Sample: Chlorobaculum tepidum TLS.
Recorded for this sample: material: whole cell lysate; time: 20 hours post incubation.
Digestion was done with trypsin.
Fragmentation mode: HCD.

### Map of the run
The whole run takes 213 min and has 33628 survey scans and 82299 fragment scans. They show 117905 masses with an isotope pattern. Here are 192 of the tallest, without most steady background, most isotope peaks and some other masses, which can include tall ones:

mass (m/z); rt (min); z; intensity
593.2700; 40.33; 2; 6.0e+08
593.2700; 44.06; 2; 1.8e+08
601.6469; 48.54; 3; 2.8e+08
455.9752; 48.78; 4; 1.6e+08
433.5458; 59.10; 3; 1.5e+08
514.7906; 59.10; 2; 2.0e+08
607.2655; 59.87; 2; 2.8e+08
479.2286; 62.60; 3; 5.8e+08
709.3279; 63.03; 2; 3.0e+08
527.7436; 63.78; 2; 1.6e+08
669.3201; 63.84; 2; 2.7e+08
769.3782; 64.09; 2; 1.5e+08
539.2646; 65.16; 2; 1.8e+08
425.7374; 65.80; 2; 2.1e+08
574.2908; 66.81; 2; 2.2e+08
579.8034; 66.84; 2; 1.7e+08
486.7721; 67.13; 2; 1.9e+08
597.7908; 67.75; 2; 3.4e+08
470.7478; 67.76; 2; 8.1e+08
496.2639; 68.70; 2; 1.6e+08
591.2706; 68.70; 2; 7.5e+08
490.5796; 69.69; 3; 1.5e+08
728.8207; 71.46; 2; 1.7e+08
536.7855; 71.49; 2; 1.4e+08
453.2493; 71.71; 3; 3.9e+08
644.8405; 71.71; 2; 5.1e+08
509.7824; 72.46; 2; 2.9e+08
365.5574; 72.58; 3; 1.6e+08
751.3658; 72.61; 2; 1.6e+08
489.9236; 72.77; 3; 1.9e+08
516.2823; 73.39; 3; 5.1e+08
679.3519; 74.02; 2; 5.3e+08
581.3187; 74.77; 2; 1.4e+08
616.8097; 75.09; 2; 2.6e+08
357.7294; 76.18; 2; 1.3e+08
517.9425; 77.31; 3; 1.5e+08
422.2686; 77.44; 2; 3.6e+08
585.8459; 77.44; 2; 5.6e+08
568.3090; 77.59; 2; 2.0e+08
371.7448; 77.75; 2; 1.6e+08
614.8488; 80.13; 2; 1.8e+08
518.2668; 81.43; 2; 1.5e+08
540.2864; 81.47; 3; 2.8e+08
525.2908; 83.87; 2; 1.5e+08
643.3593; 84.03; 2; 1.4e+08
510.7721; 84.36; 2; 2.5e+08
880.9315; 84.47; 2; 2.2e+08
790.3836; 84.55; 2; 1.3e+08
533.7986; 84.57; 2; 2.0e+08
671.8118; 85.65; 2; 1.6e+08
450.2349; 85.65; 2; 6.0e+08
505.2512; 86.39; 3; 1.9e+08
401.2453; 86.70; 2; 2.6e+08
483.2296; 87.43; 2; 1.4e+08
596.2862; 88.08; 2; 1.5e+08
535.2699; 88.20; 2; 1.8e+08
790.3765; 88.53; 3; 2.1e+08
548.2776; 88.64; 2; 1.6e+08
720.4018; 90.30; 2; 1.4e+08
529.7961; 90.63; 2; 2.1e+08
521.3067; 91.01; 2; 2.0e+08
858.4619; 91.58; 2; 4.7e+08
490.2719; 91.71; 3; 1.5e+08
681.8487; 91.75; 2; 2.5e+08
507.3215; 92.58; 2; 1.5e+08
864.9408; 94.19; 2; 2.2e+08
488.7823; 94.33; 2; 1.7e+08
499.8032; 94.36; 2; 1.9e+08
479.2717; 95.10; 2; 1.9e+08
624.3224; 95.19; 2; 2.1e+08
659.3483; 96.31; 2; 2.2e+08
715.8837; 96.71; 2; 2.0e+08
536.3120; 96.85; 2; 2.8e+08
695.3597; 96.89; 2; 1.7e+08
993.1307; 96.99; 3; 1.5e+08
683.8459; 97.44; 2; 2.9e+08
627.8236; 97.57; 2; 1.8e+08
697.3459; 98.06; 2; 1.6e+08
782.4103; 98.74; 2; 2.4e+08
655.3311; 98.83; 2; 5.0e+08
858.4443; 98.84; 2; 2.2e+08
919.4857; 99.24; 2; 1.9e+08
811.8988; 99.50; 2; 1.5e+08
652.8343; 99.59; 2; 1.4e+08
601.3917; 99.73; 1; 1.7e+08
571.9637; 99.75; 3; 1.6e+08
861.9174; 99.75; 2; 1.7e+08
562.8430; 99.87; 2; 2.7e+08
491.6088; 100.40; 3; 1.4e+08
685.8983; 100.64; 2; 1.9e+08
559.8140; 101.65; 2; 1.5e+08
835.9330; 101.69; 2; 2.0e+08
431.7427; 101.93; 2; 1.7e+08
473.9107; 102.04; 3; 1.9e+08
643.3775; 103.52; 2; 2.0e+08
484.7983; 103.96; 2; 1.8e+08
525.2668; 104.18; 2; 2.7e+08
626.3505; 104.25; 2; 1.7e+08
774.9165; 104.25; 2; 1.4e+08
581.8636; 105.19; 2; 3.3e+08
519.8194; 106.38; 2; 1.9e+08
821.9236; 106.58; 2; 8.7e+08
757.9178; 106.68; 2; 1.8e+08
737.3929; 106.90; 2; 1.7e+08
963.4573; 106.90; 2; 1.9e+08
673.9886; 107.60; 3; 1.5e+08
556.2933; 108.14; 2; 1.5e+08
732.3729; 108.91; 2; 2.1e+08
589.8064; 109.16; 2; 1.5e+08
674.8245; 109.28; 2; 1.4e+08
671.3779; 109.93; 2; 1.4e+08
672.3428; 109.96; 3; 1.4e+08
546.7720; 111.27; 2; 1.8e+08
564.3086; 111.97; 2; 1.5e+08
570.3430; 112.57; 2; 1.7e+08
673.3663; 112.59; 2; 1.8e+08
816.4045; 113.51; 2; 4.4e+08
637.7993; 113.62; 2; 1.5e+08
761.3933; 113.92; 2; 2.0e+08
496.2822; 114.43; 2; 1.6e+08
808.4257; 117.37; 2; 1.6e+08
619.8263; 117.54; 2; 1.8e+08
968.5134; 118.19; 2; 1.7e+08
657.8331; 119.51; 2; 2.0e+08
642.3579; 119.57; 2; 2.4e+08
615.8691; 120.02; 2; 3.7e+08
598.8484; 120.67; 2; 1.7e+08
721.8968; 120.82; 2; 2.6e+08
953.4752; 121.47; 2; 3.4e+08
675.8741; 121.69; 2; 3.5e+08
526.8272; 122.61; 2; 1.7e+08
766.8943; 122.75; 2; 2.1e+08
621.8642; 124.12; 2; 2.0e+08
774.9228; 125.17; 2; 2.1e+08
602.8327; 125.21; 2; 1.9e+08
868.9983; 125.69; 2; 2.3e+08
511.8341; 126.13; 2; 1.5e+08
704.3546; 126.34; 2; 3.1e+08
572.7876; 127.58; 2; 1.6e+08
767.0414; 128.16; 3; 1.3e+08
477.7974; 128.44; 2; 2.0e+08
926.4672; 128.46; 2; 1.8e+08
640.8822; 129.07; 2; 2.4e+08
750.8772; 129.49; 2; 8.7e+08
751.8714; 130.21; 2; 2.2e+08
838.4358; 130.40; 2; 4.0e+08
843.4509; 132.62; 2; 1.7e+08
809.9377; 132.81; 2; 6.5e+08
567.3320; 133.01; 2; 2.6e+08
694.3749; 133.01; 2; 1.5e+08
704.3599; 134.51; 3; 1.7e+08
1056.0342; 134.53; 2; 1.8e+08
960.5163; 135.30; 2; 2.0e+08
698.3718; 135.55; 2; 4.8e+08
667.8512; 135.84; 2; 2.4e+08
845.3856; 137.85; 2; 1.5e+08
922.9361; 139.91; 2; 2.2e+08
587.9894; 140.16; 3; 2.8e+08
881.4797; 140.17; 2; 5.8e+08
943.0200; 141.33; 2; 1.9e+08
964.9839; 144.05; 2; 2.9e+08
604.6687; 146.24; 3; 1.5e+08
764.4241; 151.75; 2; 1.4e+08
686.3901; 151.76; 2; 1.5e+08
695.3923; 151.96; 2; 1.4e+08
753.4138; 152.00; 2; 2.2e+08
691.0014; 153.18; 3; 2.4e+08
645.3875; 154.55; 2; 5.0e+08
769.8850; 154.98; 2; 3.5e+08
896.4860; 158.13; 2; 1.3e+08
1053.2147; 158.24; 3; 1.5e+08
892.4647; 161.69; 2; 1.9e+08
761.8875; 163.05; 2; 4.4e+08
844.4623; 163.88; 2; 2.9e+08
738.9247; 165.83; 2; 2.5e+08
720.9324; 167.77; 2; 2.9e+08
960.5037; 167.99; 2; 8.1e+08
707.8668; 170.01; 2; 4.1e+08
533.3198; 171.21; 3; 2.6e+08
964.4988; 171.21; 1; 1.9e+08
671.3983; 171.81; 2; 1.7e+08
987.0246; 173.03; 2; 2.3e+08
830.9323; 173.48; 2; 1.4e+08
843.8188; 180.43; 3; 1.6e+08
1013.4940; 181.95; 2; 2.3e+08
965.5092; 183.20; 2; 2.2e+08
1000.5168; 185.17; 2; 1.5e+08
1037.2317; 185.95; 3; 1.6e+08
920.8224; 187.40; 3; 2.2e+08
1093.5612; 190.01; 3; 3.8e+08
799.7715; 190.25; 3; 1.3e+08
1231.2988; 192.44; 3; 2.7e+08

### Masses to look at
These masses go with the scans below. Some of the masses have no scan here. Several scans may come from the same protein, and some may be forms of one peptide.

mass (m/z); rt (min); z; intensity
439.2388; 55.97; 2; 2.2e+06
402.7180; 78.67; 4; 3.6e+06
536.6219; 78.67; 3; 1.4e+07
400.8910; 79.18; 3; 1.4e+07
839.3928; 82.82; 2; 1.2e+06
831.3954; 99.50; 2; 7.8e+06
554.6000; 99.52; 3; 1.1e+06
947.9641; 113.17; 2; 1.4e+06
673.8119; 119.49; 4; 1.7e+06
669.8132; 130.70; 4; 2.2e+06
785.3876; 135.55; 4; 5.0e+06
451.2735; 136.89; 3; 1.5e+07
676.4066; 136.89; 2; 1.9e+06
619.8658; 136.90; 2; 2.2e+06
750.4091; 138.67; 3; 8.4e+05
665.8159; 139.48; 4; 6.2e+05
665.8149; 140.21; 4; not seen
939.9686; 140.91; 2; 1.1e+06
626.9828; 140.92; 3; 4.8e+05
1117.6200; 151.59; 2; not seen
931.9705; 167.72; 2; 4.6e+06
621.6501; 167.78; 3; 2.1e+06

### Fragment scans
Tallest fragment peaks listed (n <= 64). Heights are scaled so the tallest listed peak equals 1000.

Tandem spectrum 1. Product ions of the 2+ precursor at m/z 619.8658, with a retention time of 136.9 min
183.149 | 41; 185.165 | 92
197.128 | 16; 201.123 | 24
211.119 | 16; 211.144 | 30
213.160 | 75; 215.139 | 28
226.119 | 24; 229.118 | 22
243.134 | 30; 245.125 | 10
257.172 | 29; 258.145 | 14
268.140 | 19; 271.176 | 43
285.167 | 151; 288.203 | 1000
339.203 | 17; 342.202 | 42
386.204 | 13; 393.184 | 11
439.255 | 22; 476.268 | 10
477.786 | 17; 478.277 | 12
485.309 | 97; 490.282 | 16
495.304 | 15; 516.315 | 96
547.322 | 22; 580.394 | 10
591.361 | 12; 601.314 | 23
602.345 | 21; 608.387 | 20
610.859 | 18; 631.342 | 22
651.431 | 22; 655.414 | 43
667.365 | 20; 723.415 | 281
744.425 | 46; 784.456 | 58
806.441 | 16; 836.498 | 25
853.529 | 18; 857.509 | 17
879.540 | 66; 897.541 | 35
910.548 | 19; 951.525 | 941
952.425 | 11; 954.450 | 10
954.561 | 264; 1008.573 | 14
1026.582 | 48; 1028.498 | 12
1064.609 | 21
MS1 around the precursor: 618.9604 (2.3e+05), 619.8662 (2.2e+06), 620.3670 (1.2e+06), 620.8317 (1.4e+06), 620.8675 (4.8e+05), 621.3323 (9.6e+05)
Annotated peaks: y2 +LR (288.203) | y4 +LD (516.315) | y5 +D (631.342) | y6 +L (744.425) | y7 +I (857.509) | y8 +P (954.561) | y8²⁺ (477.786) | b3 +GAR (285.167) | b5 +PI (495.304) | b6 +L (608.387) | b7 +D (723.415) | b8 +L (836.498) | b9 +D (951.525) | b9²⁺ (476.268) | b10 +L (1064.609) | y2-NH3 (271.176) | y3-NH3 (386.204) | y9-NH3²⁺ (547.322) | b3-NH3 (268.140) | b5-NH3 (478.277) | a3 (257.172) | a6 (580.394) | precursor-H2O²⁺ (610.859) | PI-CO internal (183.149) | LD-CO internal (201.123) | PI internal (211.144) | LD internal (229.118) | ILD internal (342.202) | PILD internal (439.255) | PILDLD internal (667.365)
Best match: GARPILDLDLR
Match confidence: 99%
Next best: none
From: Nicotinate-nucleotide--dimethylbenzimidazole phosphoribosyltransferase (cobT, Q8KDU8)

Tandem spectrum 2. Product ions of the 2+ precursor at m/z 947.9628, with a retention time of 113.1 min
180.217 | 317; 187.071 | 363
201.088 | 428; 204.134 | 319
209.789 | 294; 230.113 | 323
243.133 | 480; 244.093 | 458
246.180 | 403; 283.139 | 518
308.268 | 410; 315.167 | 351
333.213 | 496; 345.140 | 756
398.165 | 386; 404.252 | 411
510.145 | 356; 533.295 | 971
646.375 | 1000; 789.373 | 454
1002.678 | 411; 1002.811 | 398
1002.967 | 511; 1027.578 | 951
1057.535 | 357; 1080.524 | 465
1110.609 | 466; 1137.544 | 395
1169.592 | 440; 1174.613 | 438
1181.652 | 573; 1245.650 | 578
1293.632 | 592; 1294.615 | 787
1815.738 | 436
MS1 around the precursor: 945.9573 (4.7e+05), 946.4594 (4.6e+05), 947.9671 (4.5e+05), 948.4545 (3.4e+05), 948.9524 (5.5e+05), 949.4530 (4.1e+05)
Annotated peaks: y2 +VK (246.180) | y3 +S (333.213) | y4 +A (404.252) | y5 +E (533.295) | y6 +I (646.375) | y10-CH4SO (1027.578) | y11-CH4SO (1174.613) | y12-CH4SO (1245.650) | y16-H2O²⁺ (789.373) | TGA internal (230.113) | GEG internal (244.093) | GEGT internal (345.140)
Best match: LGEGTGAAM(ox)AM(ox)QVIEASVK
Match confidence: 90%
Next best: none
From: Nicotinate-nucleotide--dimethylbenzimidazole phosphoribosyltransferase (cobT, Q8KDU8)

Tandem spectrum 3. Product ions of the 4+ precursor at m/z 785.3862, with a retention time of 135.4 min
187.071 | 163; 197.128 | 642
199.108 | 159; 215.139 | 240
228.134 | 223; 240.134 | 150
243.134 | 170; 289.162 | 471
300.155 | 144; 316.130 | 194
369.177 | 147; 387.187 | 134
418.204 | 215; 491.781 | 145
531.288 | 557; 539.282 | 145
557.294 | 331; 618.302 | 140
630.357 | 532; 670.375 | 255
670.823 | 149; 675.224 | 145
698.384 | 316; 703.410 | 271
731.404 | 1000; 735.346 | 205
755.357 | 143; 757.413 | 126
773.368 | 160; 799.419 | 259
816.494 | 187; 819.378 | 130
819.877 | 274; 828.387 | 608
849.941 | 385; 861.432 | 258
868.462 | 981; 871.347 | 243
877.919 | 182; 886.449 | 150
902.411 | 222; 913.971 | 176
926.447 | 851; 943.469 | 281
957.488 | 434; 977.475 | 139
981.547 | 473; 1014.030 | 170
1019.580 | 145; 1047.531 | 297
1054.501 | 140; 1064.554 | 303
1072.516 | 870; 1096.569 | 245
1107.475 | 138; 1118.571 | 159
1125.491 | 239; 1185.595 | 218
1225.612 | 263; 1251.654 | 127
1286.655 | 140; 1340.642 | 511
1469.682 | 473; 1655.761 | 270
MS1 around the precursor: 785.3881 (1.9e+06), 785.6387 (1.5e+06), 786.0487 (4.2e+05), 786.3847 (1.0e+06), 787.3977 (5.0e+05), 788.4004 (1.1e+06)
Annotated peaks: no ion series assigned
Best match: unidentified
A peptide near this m/z would explain some peaks: AVEKEIESGELTPVWEDEDIHTVIENR (4+, m/z 785.14): y2 (289.162) | b3 (300.155) | y3 (418.204) | y4 (531.288) | b5 (557.294) | y5 (630.357) | b6 (670.375) | y6 (731.404) | b7 (799.419) | y7 (868.462) | b8 (886.449) | b9 (943.469) | y8 (981.547) | b10 (1072.516) | y9 (1096.569) | b11 (1185.595) | y10 (1225.612) | b12 (1286.655) | y11 (1340.642) | y12 (1469.682) | y13 (1655.761)

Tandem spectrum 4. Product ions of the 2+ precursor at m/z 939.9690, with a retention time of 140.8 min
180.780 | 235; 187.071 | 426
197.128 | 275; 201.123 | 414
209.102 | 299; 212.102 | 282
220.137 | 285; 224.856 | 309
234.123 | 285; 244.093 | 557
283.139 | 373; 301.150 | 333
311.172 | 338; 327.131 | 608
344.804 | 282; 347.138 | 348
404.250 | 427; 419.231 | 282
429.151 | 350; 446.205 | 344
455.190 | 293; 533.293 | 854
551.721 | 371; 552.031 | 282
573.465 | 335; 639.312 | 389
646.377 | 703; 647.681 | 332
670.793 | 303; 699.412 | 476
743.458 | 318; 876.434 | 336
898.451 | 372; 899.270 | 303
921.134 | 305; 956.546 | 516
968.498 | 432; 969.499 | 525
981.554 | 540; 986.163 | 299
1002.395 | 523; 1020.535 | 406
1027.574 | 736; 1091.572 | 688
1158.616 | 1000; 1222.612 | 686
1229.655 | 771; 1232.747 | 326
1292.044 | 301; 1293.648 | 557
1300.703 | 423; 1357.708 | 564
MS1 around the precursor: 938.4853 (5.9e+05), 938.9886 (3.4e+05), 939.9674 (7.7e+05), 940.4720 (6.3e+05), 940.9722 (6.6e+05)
Against scan 2, the neutral mass is about 15.99 Da lighter. The peaks in common include that scan's y4, y5 and y6.
Annotated peaks: y4 (404.250) | y5 +E (533.293) | y6 +I (646.377) | y9 +M(ox)QV (1020.535) | y10 +A (1091.572) | y11 +M (1222.612) | y12 +A (1293.648) | y10-CH4SO (1027.574) | y11-CH4SO (1158.616) | y12-CH4SO (1229.655) | y14-CH4SO (1357.708) | b8-H2O (639.312) | GEG internal (244.093) | TGAA internal (301.150) | AM(ox)Q internal (347.138) | AM(ox)QV internal (446.205)
Best match: LGEGTGAAMAM(ox)QVIEASVK
Match confidence: 90%
Next best: none
From: Nicotinate-nucleotide--dimethylbenzimidazole phosphoribosyltransferase (cobT, Q8KDU8)

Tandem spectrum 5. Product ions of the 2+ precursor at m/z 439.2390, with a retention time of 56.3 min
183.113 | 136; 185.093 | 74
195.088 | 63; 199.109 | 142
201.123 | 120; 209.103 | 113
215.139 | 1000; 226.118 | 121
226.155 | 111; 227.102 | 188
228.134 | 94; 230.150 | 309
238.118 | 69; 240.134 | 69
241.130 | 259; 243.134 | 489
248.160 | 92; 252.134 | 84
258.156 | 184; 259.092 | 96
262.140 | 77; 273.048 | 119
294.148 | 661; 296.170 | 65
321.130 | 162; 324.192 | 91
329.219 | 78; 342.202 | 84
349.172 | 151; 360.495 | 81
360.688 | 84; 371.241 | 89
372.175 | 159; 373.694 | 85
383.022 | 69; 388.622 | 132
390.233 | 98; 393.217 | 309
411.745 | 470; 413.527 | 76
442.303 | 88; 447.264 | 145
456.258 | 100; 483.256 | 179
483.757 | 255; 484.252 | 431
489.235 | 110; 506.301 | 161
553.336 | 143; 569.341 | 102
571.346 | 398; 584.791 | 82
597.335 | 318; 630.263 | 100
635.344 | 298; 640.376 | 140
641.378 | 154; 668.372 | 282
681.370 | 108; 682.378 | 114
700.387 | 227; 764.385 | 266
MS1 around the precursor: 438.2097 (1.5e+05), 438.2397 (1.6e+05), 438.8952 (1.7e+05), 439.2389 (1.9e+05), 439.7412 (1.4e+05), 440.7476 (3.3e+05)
Annotated peaks: y2 +M(ox)K (294.148) | y3 +V (393.217) | y4 +I (506.301) | y5 +E (635.344) | y6 +E (764.385) | b2 +LE (243.134) | b3 +E (372.175) | y2-CH4SO (230.150) | y3-CH4SO (329.219) | y4-CH4SO (442.303) | y5-CH4SO (571.346) | y6-CH4SO (700.387) | y6-H2O²⁺ (373.694) | a2 (215.139) | EIV-H2O internal (324.192) | EIV internal (342.202) | EIVM(ox) internal (489.235)
Best match: LEEIVM(ox)K
Match confidence: 99%
Next best: none
From: Nicotinate-nucleotide--dimethylbenzimidazole phosphoribosyltransferase (cobT, Q8KDU8)

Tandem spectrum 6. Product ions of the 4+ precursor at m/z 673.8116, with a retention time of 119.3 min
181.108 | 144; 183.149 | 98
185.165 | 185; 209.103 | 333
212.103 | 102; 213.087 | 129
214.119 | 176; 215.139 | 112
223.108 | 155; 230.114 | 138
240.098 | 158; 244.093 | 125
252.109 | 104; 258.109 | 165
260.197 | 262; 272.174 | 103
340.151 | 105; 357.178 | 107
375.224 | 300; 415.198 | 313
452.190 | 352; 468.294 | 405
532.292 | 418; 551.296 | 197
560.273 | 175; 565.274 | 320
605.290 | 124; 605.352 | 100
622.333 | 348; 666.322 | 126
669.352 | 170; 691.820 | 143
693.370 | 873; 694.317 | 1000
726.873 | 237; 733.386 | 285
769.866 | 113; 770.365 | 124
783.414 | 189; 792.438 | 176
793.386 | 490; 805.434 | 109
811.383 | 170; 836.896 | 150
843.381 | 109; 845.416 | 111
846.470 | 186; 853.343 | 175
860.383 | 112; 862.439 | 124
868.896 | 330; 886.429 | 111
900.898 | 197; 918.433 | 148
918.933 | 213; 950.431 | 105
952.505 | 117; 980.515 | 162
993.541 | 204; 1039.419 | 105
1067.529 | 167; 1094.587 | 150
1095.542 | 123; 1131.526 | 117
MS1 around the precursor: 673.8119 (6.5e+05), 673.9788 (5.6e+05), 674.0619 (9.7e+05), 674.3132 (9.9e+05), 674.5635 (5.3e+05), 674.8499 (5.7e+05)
Annotated peaks: y4 (532.292) | y5 +H (669.352) | y9 (1131.526) | y11²⁺ +NH (691.820) | y13²⁺ +GV (769.866) | y14²⁺ +M(ox) (843.381) | y15²⁺ +D (900.898) | y16²⁺ +V (950.431) | b2 +HA (209.103) | b5 +GAD (452.190) | b6 +L (565.274) | b7 +E (694.317) | b8 +V (793.386) | y4-CH4SO (468.294) | y5-CH4SO (605.352) | y7-CH4SO (805.434) | y8-CH4SO (952.505) | y9-CH4SO (1067.529) | y14-CH4SO²⁺ (811.383) | y15-CH4SO²⁺ (868.896) | y16-CH4SO²⁺ (918.433) | a2 (181.108) | a7 (666.322) | GAD internal (244.093) | GADL internal (357.178) | y13²⁺+i (770.365) | y16-CH4SO²⁺+i (918.933)
Best match: HAGADLEVVDM(ox)GVNHDFAEHPM(ox)LR
Match confidence: 99%
Next best: none
From: Nicotinate-nucleotide--dimethylbenzimidazole phosphoribosyltransferase (cobT, Q8KDU8)

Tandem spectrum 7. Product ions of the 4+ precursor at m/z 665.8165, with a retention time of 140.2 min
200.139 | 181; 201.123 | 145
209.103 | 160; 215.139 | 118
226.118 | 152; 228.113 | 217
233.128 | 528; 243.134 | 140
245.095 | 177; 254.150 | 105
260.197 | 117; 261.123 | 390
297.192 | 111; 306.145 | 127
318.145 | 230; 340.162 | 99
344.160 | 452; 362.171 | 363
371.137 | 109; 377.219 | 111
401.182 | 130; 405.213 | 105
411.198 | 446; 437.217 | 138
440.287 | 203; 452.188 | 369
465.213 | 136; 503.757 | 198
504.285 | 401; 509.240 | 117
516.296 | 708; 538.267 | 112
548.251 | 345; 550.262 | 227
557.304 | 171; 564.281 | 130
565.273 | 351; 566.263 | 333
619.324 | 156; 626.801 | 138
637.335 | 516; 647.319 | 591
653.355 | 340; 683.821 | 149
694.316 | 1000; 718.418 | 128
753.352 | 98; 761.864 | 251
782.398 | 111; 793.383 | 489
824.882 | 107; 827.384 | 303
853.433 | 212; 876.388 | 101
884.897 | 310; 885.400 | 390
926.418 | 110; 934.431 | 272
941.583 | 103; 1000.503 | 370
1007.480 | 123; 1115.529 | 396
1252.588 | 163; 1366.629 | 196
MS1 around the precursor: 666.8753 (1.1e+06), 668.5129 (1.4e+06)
Relative to scan 6, this peptide measures about 31.98 Da lighter. Shared peaks include that scan's b2, b5, b6, b7 and b8. Moved by the same mass, divided by the ion's charge: that scan's y14²⁺ to 827.384, y15²⁺ to 884.897, y16²⁺ to 934.431.
Annotated peaks: y4 (516.296) | y5 +H (653.355) | y6 +E (782.398) | y7 +A (853.433) | y8 +F (1000.503) | y9 +D (1115.529) | y10 +H (1252.588) | y10²⁺ (626.801) | y11 +N (1366.629) | y11²⁺ (683.821) | y13²⁺ +GV (761.864) | y14²⁺ +M (827.384) | y15²⁺ +D (884.897) | y16²⁺ +V (934.431) | b2 +HA (209.103) | b5 +GAD (452.188) | b6 +L (565.273) | b7 +E (694.316) | b8 +V (793.383) | b10 +VD (1007.480) | y13-NH3²⁺ (753.352) | y15-NH3²⁺ (876.388) | LE-CO internal (215.139) | LE internal (243.134) | y15²⁺+i (885.400)
Best match: HAGADLEVVDMGVNHDFAEHPMLR
Match confidence: 99%
Next best: none
From: Nicotinate-nucleotide--dimethylbenzimidazole phosphoribosyltransferase (cobT, Q8KDU8)

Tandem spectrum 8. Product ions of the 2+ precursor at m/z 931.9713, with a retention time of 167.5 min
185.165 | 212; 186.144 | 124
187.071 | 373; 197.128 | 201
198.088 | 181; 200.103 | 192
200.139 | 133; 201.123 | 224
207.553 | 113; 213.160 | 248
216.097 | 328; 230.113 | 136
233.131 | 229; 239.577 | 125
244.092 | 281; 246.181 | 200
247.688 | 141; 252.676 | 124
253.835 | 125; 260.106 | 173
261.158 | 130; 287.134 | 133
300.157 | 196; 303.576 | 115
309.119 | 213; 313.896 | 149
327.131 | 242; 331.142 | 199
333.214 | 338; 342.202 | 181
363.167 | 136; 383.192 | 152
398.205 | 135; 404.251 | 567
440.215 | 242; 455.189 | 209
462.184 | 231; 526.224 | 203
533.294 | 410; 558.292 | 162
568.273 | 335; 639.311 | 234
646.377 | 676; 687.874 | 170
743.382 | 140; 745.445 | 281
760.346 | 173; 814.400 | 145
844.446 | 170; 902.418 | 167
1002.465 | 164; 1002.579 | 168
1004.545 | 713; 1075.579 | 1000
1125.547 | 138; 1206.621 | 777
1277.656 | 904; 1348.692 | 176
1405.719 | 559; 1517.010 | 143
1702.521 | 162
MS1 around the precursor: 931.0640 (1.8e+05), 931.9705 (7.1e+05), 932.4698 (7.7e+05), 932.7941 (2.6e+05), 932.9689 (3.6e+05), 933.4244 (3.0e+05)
Relative to scan 4, this peptide measures about 16.00 Da lighter. Recurring here: that scan's y4, y5 and y6. Shifted by that mass: scan 4's y9 to 1004.545, y10 to 1075.579, y11 to 1206.621, y12 to 1277.656.
Annotated peaks: y2 +VK (246.181) | y3 +S (333.214) | y4 +A (404.251) | y5 +E (533.294) | y6 +I (646.377) | y7 +V (745.445) | y9 +MQ (1004.545) | y10 +A (1075.579) | y11 +M (1206.621) | y12 +A (1277.656) | y13 +A (1348.692) | y14 +G (1405.719) | b3 +LGE (300.157) | b5-H2O (440.215) | b7-H2O (568.273) | b8-H2O (639.311) | VI-CO internal (185.165) | GE internal (187.071) | GTG-H2O internal (198.088) | GAA internal (200.103) | VI internal (213.160) | GTG internal (216.097) | TGA internal (230.113) | GEG internal (244.092) | MQ internal (260.106) | GTGA internal (287.134) | AMQ internal (331.142) | VIE internal (342.202) | MAMQ internal (462.184)
Best match: LGEGTGAAMAMQVIEASVK
Match confidence: 99%
Next best: none
From: Nicotinate-nucleotide--dimethylbenzimidazole phosphoribosyltransferase (cobT, Q8KDU8)

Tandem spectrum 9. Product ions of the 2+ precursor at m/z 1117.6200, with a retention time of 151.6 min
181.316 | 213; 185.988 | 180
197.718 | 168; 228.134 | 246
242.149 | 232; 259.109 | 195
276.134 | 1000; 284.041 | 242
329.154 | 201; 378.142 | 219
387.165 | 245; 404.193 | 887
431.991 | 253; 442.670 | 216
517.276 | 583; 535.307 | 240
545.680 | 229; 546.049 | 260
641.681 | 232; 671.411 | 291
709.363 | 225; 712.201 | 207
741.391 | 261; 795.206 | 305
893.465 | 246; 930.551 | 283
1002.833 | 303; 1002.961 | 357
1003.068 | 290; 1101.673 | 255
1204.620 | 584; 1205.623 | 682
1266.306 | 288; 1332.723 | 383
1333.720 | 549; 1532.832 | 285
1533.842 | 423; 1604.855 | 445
Annotated peaks: y5 (535.307) | y8 +MNL (893.465) | y11 +PVD (1204.620) | y12 +K (1332.723) | y14 +SI (1532.832) | b2 +FQ (276.134) | b3 +Q (404.193) | b4 +L (517.276) | b2-NH3 (259.109) | b3-NH3 (387.165) | y11+i (1205.623) | y12+i (1333.720) | y14+i (1533.842)
Best match: FQQLLASIKPVDMNLTSTVK picked at isotope +1
Match confidence: 90%
Next best: none
From: Nicotinate-nucleotide--dimethylbenzimidazole phosphoribosyltransferase (cobT, Q8KDU8)

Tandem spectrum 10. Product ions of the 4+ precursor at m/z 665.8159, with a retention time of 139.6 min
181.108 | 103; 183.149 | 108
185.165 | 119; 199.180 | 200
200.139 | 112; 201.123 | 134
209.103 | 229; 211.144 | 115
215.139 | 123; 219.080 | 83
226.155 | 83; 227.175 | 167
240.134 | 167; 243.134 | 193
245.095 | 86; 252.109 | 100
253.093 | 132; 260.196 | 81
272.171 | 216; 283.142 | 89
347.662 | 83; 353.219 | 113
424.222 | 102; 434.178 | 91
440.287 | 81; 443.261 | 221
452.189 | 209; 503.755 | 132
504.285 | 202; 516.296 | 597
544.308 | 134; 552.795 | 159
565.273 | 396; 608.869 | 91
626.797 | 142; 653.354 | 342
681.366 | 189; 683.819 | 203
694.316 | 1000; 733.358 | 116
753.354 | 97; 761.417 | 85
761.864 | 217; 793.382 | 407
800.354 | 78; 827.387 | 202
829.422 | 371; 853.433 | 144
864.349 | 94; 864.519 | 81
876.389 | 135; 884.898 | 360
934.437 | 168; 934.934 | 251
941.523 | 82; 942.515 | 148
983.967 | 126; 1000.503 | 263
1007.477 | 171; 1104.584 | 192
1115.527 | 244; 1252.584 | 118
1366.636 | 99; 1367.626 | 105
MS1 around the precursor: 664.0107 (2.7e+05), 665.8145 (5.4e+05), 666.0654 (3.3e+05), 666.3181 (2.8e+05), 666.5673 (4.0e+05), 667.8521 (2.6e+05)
The same precursor as scan 7. Shared peaks include scan 7's y10, y10²⁺, y11, y11²⁺, y13²⁺, y14²⁺, y15²⁺ and y16²⁺.
Annotated peaks: y4 (516.296) | y5 +H (653.354) | y7 +AE (853.433) | y8 +F (1000.503) | y9 +D (1115.527) | y10 +H (1252.584) | y10²⁺ (626.797) | y11 +N (1366.636) | y11²⁺ (683.819) | y12²⁺ +V (733.358) | y13²⁺ +G (761.864) | y14²⁺ +M (827.387) | y15²⁺ +D (884.898) | y16²⁺ +V (934.437) | y17²⁺ +V (983.967) | b2 +HA (209.103) | b5 +GAD (452.189) | b6 +L (565.273) | b6²⁺ (283.142) | b7 +E (694.316) | b7²⁺ (347.662) | b8 +V (793.382) | b10 +VD (1007.477) | y13-NH3²⁺ (753.354) | y15-NH3²⁺ (876.389) | b5-H2O (434.178) | a2 (181.108) | LE-CO internal (215.139) | LE internal (243.134) | NH internal (252.109) | HD internal (253.093) | y16²⁺+i (934.934)
Best match: HAGADLEVVDMGVNHDFAEHPMLR
Match confidence: 99%
Next best: none
From: Nicotinate-nucleotide--dimethylbenzimidazole phosphoribosyltransferase (cobT, Q8KDU8)

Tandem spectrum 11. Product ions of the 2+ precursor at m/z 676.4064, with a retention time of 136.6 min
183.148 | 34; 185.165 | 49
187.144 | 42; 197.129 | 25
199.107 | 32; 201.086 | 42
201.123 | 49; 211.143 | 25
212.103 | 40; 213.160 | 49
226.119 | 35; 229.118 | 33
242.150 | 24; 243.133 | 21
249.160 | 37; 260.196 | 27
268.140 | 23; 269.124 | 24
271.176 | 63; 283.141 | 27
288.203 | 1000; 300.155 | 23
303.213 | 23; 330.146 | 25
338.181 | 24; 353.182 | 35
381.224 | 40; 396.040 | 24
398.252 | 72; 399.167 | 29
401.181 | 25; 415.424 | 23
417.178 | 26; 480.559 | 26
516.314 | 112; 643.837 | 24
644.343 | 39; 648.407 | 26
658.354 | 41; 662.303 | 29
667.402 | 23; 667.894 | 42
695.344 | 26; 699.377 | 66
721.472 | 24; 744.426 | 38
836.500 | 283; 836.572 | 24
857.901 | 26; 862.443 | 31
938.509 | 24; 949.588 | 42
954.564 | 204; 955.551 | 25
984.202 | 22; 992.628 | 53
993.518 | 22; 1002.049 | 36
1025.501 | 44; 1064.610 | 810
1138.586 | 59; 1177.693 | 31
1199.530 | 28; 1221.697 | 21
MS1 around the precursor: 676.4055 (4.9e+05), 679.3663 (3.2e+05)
Compared with scan 1, this peptide measures about 113.08 Da heavier. Shared peaks include scan 1's y2, y4, y6 and y8. Moved by the same mass: that scan's b3 to 398.252 (b4 here), b6 to 721.472 (b7 here), b7 to 836.500 (b8 here), b8 to 949.588 (b9 here), b9 to 1064.610 (b10 here).
Annotated peaks: y2 +LR (288.203) | y4 +LD (516.314) | y6 +LD (744.426) | y8 +PI (954.564) | b3 +LGA (242.150) | b4 +R (398.252) | b7 +PIL (721.472) | b8 +D (836.500) | b9 +L (949.588) | b10 +D (1064.610) | b11 +L (1177.693) | y2-NH3 (271.176) | y11-NH3 (1221.697) | b4-NH3 (381.224) | precursor-H2O²⁺ (667.402) | precursor-NH3²⁺ (667.894) | PI-CO internal (183.148) | LD-CO internal (201.123) | PI internal (211.143) | LD internal (229.118)
Best match: LGARPILDLDLR
Match confidence: 99%
Next best: none
From: Nicotinate-nucleotide--dimethylbenzimidazole phosphoribosyltransferase (cobT, Q8KDU8)

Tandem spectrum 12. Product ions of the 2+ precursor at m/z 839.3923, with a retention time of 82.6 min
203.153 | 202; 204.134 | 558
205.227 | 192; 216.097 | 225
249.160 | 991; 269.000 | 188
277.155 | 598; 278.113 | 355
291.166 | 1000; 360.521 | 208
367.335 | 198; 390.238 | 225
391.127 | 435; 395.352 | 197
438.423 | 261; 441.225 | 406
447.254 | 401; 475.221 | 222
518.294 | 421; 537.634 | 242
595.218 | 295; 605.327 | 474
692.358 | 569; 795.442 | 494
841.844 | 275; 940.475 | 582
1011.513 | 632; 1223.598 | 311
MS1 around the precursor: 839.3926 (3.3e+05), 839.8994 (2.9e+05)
Annotated peaks: y2 +GK (204.134) | y3 +S (291.166) | y4 +V (390.238) | y5 +G (447.254) | y6 +A (518.294) | y7 +S (605.327) | y8 +S (692.358) | y10 +TF (940.475) | y11 +A (1011.513) | b2 +IY (277.155) | y13-CH4SO (1223.598) | a2 (249.160) | SAG internal (216.097) | YN internal (278.113) | NEM(ox) internal (391.127)
Best match: IYNEM(ox)ATFSSAGVSGK
Match confidence: 99%
Next best: none
From: Nicotinate-nucleotide--dimethylbenzimidazole phosphoribosyltransferase (cobT, Q8KDU8)

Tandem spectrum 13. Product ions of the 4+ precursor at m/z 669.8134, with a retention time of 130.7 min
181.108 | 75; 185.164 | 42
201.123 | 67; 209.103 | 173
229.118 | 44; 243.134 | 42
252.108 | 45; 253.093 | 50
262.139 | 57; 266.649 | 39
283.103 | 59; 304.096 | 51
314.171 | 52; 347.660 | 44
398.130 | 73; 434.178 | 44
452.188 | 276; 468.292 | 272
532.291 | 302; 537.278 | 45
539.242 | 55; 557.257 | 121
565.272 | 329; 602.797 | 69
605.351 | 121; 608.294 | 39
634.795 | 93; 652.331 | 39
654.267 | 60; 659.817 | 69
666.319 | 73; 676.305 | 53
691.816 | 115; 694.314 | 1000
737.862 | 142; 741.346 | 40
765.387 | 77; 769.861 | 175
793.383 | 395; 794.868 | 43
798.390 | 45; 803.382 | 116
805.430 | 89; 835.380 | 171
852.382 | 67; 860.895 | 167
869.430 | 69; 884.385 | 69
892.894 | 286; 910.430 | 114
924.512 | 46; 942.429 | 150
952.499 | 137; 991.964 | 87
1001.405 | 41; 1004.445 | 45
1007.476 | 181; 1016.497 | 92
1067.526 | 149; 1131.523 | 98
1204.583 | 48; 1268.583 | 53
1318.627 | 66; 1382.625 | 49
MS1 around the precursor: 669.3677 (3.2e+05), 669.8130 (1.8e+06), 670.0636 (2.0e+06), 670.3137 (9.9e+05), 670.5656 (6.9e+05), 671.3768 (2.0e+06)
Relative to scan 6, the neutral mass is about 15.99 Da lighter. Shared peaks include scan 6's b5, b6, b7, b8, y4, y9, y11²⁺ and y13²⁺. Moved by the same mass, divided by the ion's charge: scan 6's y14²⁺ to 835.380, y15²⁺ to 892.894, y16²⁺ to 942.429.
Annotated peaks: y4 (532.291) | y4²⁺ (266.649) | y6 +EH (798.390) | y7 +A (869.430) | y8 +F (1016.497) | y9 +D (1131.523) | y10 +H (1268.583) | y10²⁺ (634.795) | y11 +N (1382.625) | y11²⁺ (691.816) | y12²⁺ +V (741.346) | y13²⁺ +G (769.861) | y14²⁺ +M (835.380) | y14³⁺ (557.257) | y15²⁺ +D (892.894) | y16²⁺ +V (942.429) | y17²⁺ +V (991.964) | b2 +HA (209.103) | b5 +GAD (452.188) | b6 +L (565.272) | b7 +E (694.314) | b7²⁺ (347.660) | b8 +V (793.383) | b10 +VD (1007.476) | b19²⁺ (1004.445) | y4-CH4SO (468.292) | y5-CH4SO (605.351) | y7-CH4SO (805.430) | y8-CH4SO (952.499) | y9-CH4SO (1067.526) | y10-CH4SO (1204.583) | y10-CH4SO²⁺ (602.797) | y11-CH4SO (1318.627) | y11-CH4SO²⁺ (659.817) | y13-CH4SO²⁺ (737.862) | y14-CH4SO²⁺ (803.382) | y15-CH4SO²⁺ (860.895) | y15-NH3²⁺ (884.385) | y16-CH4SO²⁺ (910.430) | b5-H2O (434.178) | b7-H2O (676.305) | a2 (181.108) | a6 (537.278) | a7 (666.319) | a8 (765.387) | DL-CO internal (201.123) | DL internal (229.118) | LE internal (243.134) | NH internal (252.108) | HD internal (253.093) | DMG internal (304.096) | VVD internal (314.171)
Best match: HAGADLEVVDMGVNHDFAEHPM(ox)LR
Match confidence: 99%
Next best: none
From: Nicotinate-nucleotide--dimethylbenzimidazole phosphoribosyltransferase (cobT, Q8KDU8)

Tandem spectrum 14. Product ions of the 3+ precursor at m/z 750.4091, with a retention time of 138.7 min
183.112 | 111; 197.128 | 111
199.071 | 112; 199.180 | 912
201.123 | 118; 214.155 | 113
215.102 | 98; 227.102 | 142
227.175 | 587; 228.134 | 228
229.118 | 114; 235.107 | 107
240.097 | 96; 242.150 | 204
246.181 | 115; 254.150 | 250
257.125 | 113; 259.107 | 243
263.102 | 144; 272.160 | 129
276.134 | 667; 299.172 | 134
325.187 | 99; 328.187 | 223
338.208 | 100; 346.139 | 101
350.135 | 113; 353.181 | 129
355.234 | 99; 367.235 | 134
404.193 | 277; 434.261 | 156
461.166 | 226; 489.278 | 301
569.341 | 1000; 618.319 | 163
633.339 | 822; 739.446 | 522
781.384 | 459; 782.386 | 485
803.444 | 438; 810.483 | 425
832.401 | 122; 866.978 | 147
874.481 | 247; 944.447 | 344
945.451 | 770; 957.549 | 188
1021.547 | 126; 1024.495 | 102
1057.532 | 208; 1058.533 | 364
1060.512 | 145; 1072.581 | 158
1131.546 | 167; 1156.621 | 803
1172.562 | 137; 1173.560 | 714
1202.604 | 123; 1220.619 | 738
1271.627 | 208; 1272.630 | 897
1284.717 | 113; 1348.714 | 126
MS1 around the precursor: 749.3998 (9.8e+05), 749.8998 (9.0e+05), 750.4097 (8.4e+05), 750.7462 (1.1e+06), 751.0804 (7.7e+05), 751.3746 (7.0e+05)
Annotated peaks: y2 +VK (246.181) | y4 +ST (434.261) | y9 (1024.495) | y11 +PV (1220.619) | y12 +K (1348.714) | y16²⁺ (866.978) | b2 +FQ (276.134) | b3 +Q (404.193) | y11-CH4SO (1156.621) | y11-H2O (1202.604) | y12-CH4SO (1284.717) | b2-NH3 (259.107)
Best match: FQQLLASIKPVDM(ox)NLTSTVK
Match confidence: 90%
Next best: none
From: Nicotinate-nucleotide--dimethylbenzimidazole phosphoribosyltransferase (cobT, Q8KDU8)
Apparently also in the isolation window: LIVDLYYEGGLSR (2+, m/z 749.40): b2 (227.175) | y5 (489.278) | y6 (618.319) | y7 (781.384) | y8 (944.447) | y9 (1057.532) | y10 (1172.562) | y11 (1271.627)

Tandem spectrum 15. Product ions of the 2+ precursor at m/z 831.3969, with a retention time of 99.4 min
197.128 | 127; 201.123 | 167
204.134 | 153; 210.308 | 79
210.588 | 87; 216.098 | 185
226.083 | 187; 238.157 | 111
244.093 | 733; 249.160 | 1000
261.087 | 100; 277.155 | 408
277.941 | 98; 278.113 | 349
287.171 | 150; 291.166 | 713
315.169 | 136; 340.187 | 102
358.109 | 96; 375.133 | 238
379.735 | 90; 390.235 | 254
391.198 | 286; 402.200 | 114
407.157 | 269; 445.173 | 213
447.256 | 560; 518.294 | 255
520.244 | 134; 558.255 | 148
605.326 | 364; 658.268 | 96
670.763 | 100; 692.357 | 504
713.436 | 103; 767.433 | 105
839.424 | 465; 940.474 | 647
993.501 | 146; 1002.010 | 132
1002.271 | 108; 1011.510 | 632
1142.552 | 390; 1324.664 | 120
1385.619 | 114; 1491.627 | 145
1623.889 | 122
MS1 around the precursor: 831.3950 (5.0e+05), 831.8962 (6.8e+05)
Compared with scan 12, the neutral mass is about 15.99 Da lighter. The peaks in common include that scan's y3, y4, y5, y6, y7, y8, y10 and y11.
Annotated peaks: y2 +GK (204.134) | y3 +S (291.166) | y4 +V (390.235) | y5 +G (447.256) | y6 +A (518.294) | y7 +S (605.326) | y8 +S (692.357) | y9 +F (839.424) | y10 +T (940.474) | y11 +A (1011.510) | y12 +M (1142.552) | b2 +IY (277.155) | b3 +N (391.198) | b4 +E (520.244) | y11-H2O (993.501) | a2 (249.160) | SAG internal (216.098) | NE-H2O internal (226.083) | NE internal (244.093) | YN internal (278.113) | NEM internal (375.133) | YNE internal (407.157)
Best match: IYNEMATFSSAGVSGK
Match confidence: 99%
Next best: none
From: Nicotinate-nucleotide--dimethylbenzimidazole phosphoribosyltransferase (cobT, Q8KDU8)

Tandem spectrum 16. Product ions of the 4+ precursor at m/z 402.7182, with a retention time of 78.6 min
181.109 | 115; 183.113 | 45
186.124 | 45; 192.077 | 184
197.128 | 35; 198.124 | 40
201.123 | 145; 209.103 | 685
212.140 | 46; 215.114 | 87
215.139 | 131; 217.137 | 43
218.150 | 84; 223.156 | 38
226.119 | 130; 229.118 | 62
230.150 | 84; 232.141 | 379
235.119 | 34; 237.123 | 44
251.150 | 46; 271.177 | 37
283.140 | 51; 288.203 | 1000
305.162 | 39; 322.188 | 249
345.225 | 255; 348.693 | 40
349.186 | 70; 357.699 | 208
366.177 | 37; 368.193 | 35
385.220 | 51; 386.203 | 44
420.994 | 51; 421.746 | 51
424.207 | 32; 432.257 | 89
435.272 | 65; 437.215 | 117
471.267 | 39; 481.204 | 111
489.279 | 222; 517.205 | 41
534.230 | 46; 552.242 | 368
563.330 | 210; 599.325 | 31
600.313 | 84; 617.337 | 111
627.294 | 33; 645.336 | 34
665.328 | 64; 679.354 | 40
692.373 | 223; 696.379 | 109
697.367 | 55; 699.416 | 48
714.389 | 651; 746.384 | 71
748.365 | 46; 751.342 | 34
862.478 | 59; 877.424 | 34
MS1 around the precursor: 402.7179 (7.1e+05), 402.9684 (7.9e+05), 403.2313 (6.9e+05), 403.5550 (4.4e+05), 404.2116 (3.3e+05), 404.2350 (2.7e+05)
Annotated peaks: y2 +GR (232.141) | y3 +L (345.225) | y4 +S (432.257) | y5 +G (489.279) | y6 +Q (617.337) | y7 +P (714.389) | y7²⁺ (357.699) | y8²⁺ +K (421.746) | b2 +AH (209.103) | b3 +L (322.188) | b4 +D (437.215) | b5 +D (552.242) | b6 +L (665.328) | y2-NH3 (215.114) | y5-H2O (471.267) | y6-H2O (599.325) | y6-NH3 (600.313) | y7-H2O (696.379) | y7-NH3 (697.367) | y7-H2O²⁺ (348.693) | y7-NH3²⁺ (349.186) | b5-H2O (534.230) | b7-H2O (748.365) | a2 (181.109) | SL-H2O internal (183.113) | LT-H2O internal (197.128) | PQ-CO internal (198.124) | SL internal (201.123) | TK-H2O internal (212.140) | LT internal (215.139) | HL-CO internal (223.156) | PQ internal (226.119) | LD internal (229.118) | TK internal (230.150) | HL internal (251.150) | PQG internal (283.140) | HLD internal (366.177) | QGSL internal (386.203) | HLDD internal (481.204)
Best match: AHLDDLTKPQGSLGR
Match confidence: 99%
Next best: none
From: Nicotinate-nucleotide--dimethylbenzimidazole phosphoribosyltransferase (cobT, Q8KDU8)

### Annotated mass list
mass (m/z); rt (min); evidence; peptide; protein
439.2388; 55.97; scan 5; LEEIVM(ox)K; cobT
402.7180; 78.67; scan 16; AHLDDLTKPQGSLGR; cobT
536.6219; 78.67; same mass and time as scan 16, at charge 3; AHLDDLTKPQGSLGR; cobT
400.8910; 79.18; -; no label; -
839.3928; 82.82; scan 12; IYNEM(ox)ATFSSAGVSGK; cobT
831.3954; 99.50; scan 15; IYNEMATFSSAGVSGK; cobT
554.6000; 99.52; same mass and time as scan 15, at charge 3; IYNEMATFSSAGVSGK; cobT
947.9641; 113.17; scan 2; LGEGTGAAM(ox)AM(ox)QVIEASVK; cobT
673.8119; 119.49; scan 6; HAGADLEVVDM(ox)GVNHDFAEHPM(ox)LR; cobT
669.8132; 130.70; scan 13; HAGADLEVVDMGVNHDFAEHPM(ox)LR; cobT
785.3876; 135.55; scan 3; no label; -
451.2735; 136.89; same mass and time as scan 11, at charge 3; LGARPILDLDLR; cobT
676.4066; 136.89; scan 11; LGARPILDLDLR; cobT
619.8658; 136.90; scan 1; GARPILDLDLR; cobT
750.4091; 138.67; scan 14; FQQLLASIKPVDM(ox)NLTSTVK; cobT
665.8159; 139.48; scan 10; HAGADLEVVDMGVNHDFAEHPMLR; cobT
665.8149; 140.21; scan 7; HAGADLEVVDMGVNHDFAEHPMLR; cobT
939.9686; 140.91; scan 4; LGEGTGAAMAM(ox)QVIEASVK; cobT
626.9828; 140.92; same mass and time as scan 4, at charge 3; LGEGTGAAMAM(ox)QVIEASVK; cobT
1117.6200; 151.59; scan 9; FQQLLASIKPVDMNLTSTVK picked at isotope +1; cobT
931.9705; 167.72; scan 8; LGEGTGAAMAMQVIEASVK; cobT
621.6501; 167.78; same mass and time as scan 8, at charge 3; LGEGTGAAMAMQVIEASVK; cobT

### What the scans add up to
- Scans 1, 2, 4, 5, 6, 7, 8, 9, 10, 11, 12, 13, 14, 15 and 16: 8 peptides of Nicotinate-nucleotide--dimethylbenzimidazole phosphoribosyltransferase (cobT, Q8KDU8). These scans cover residues 5-46, 105-128 and 305-351 of its 353 residues.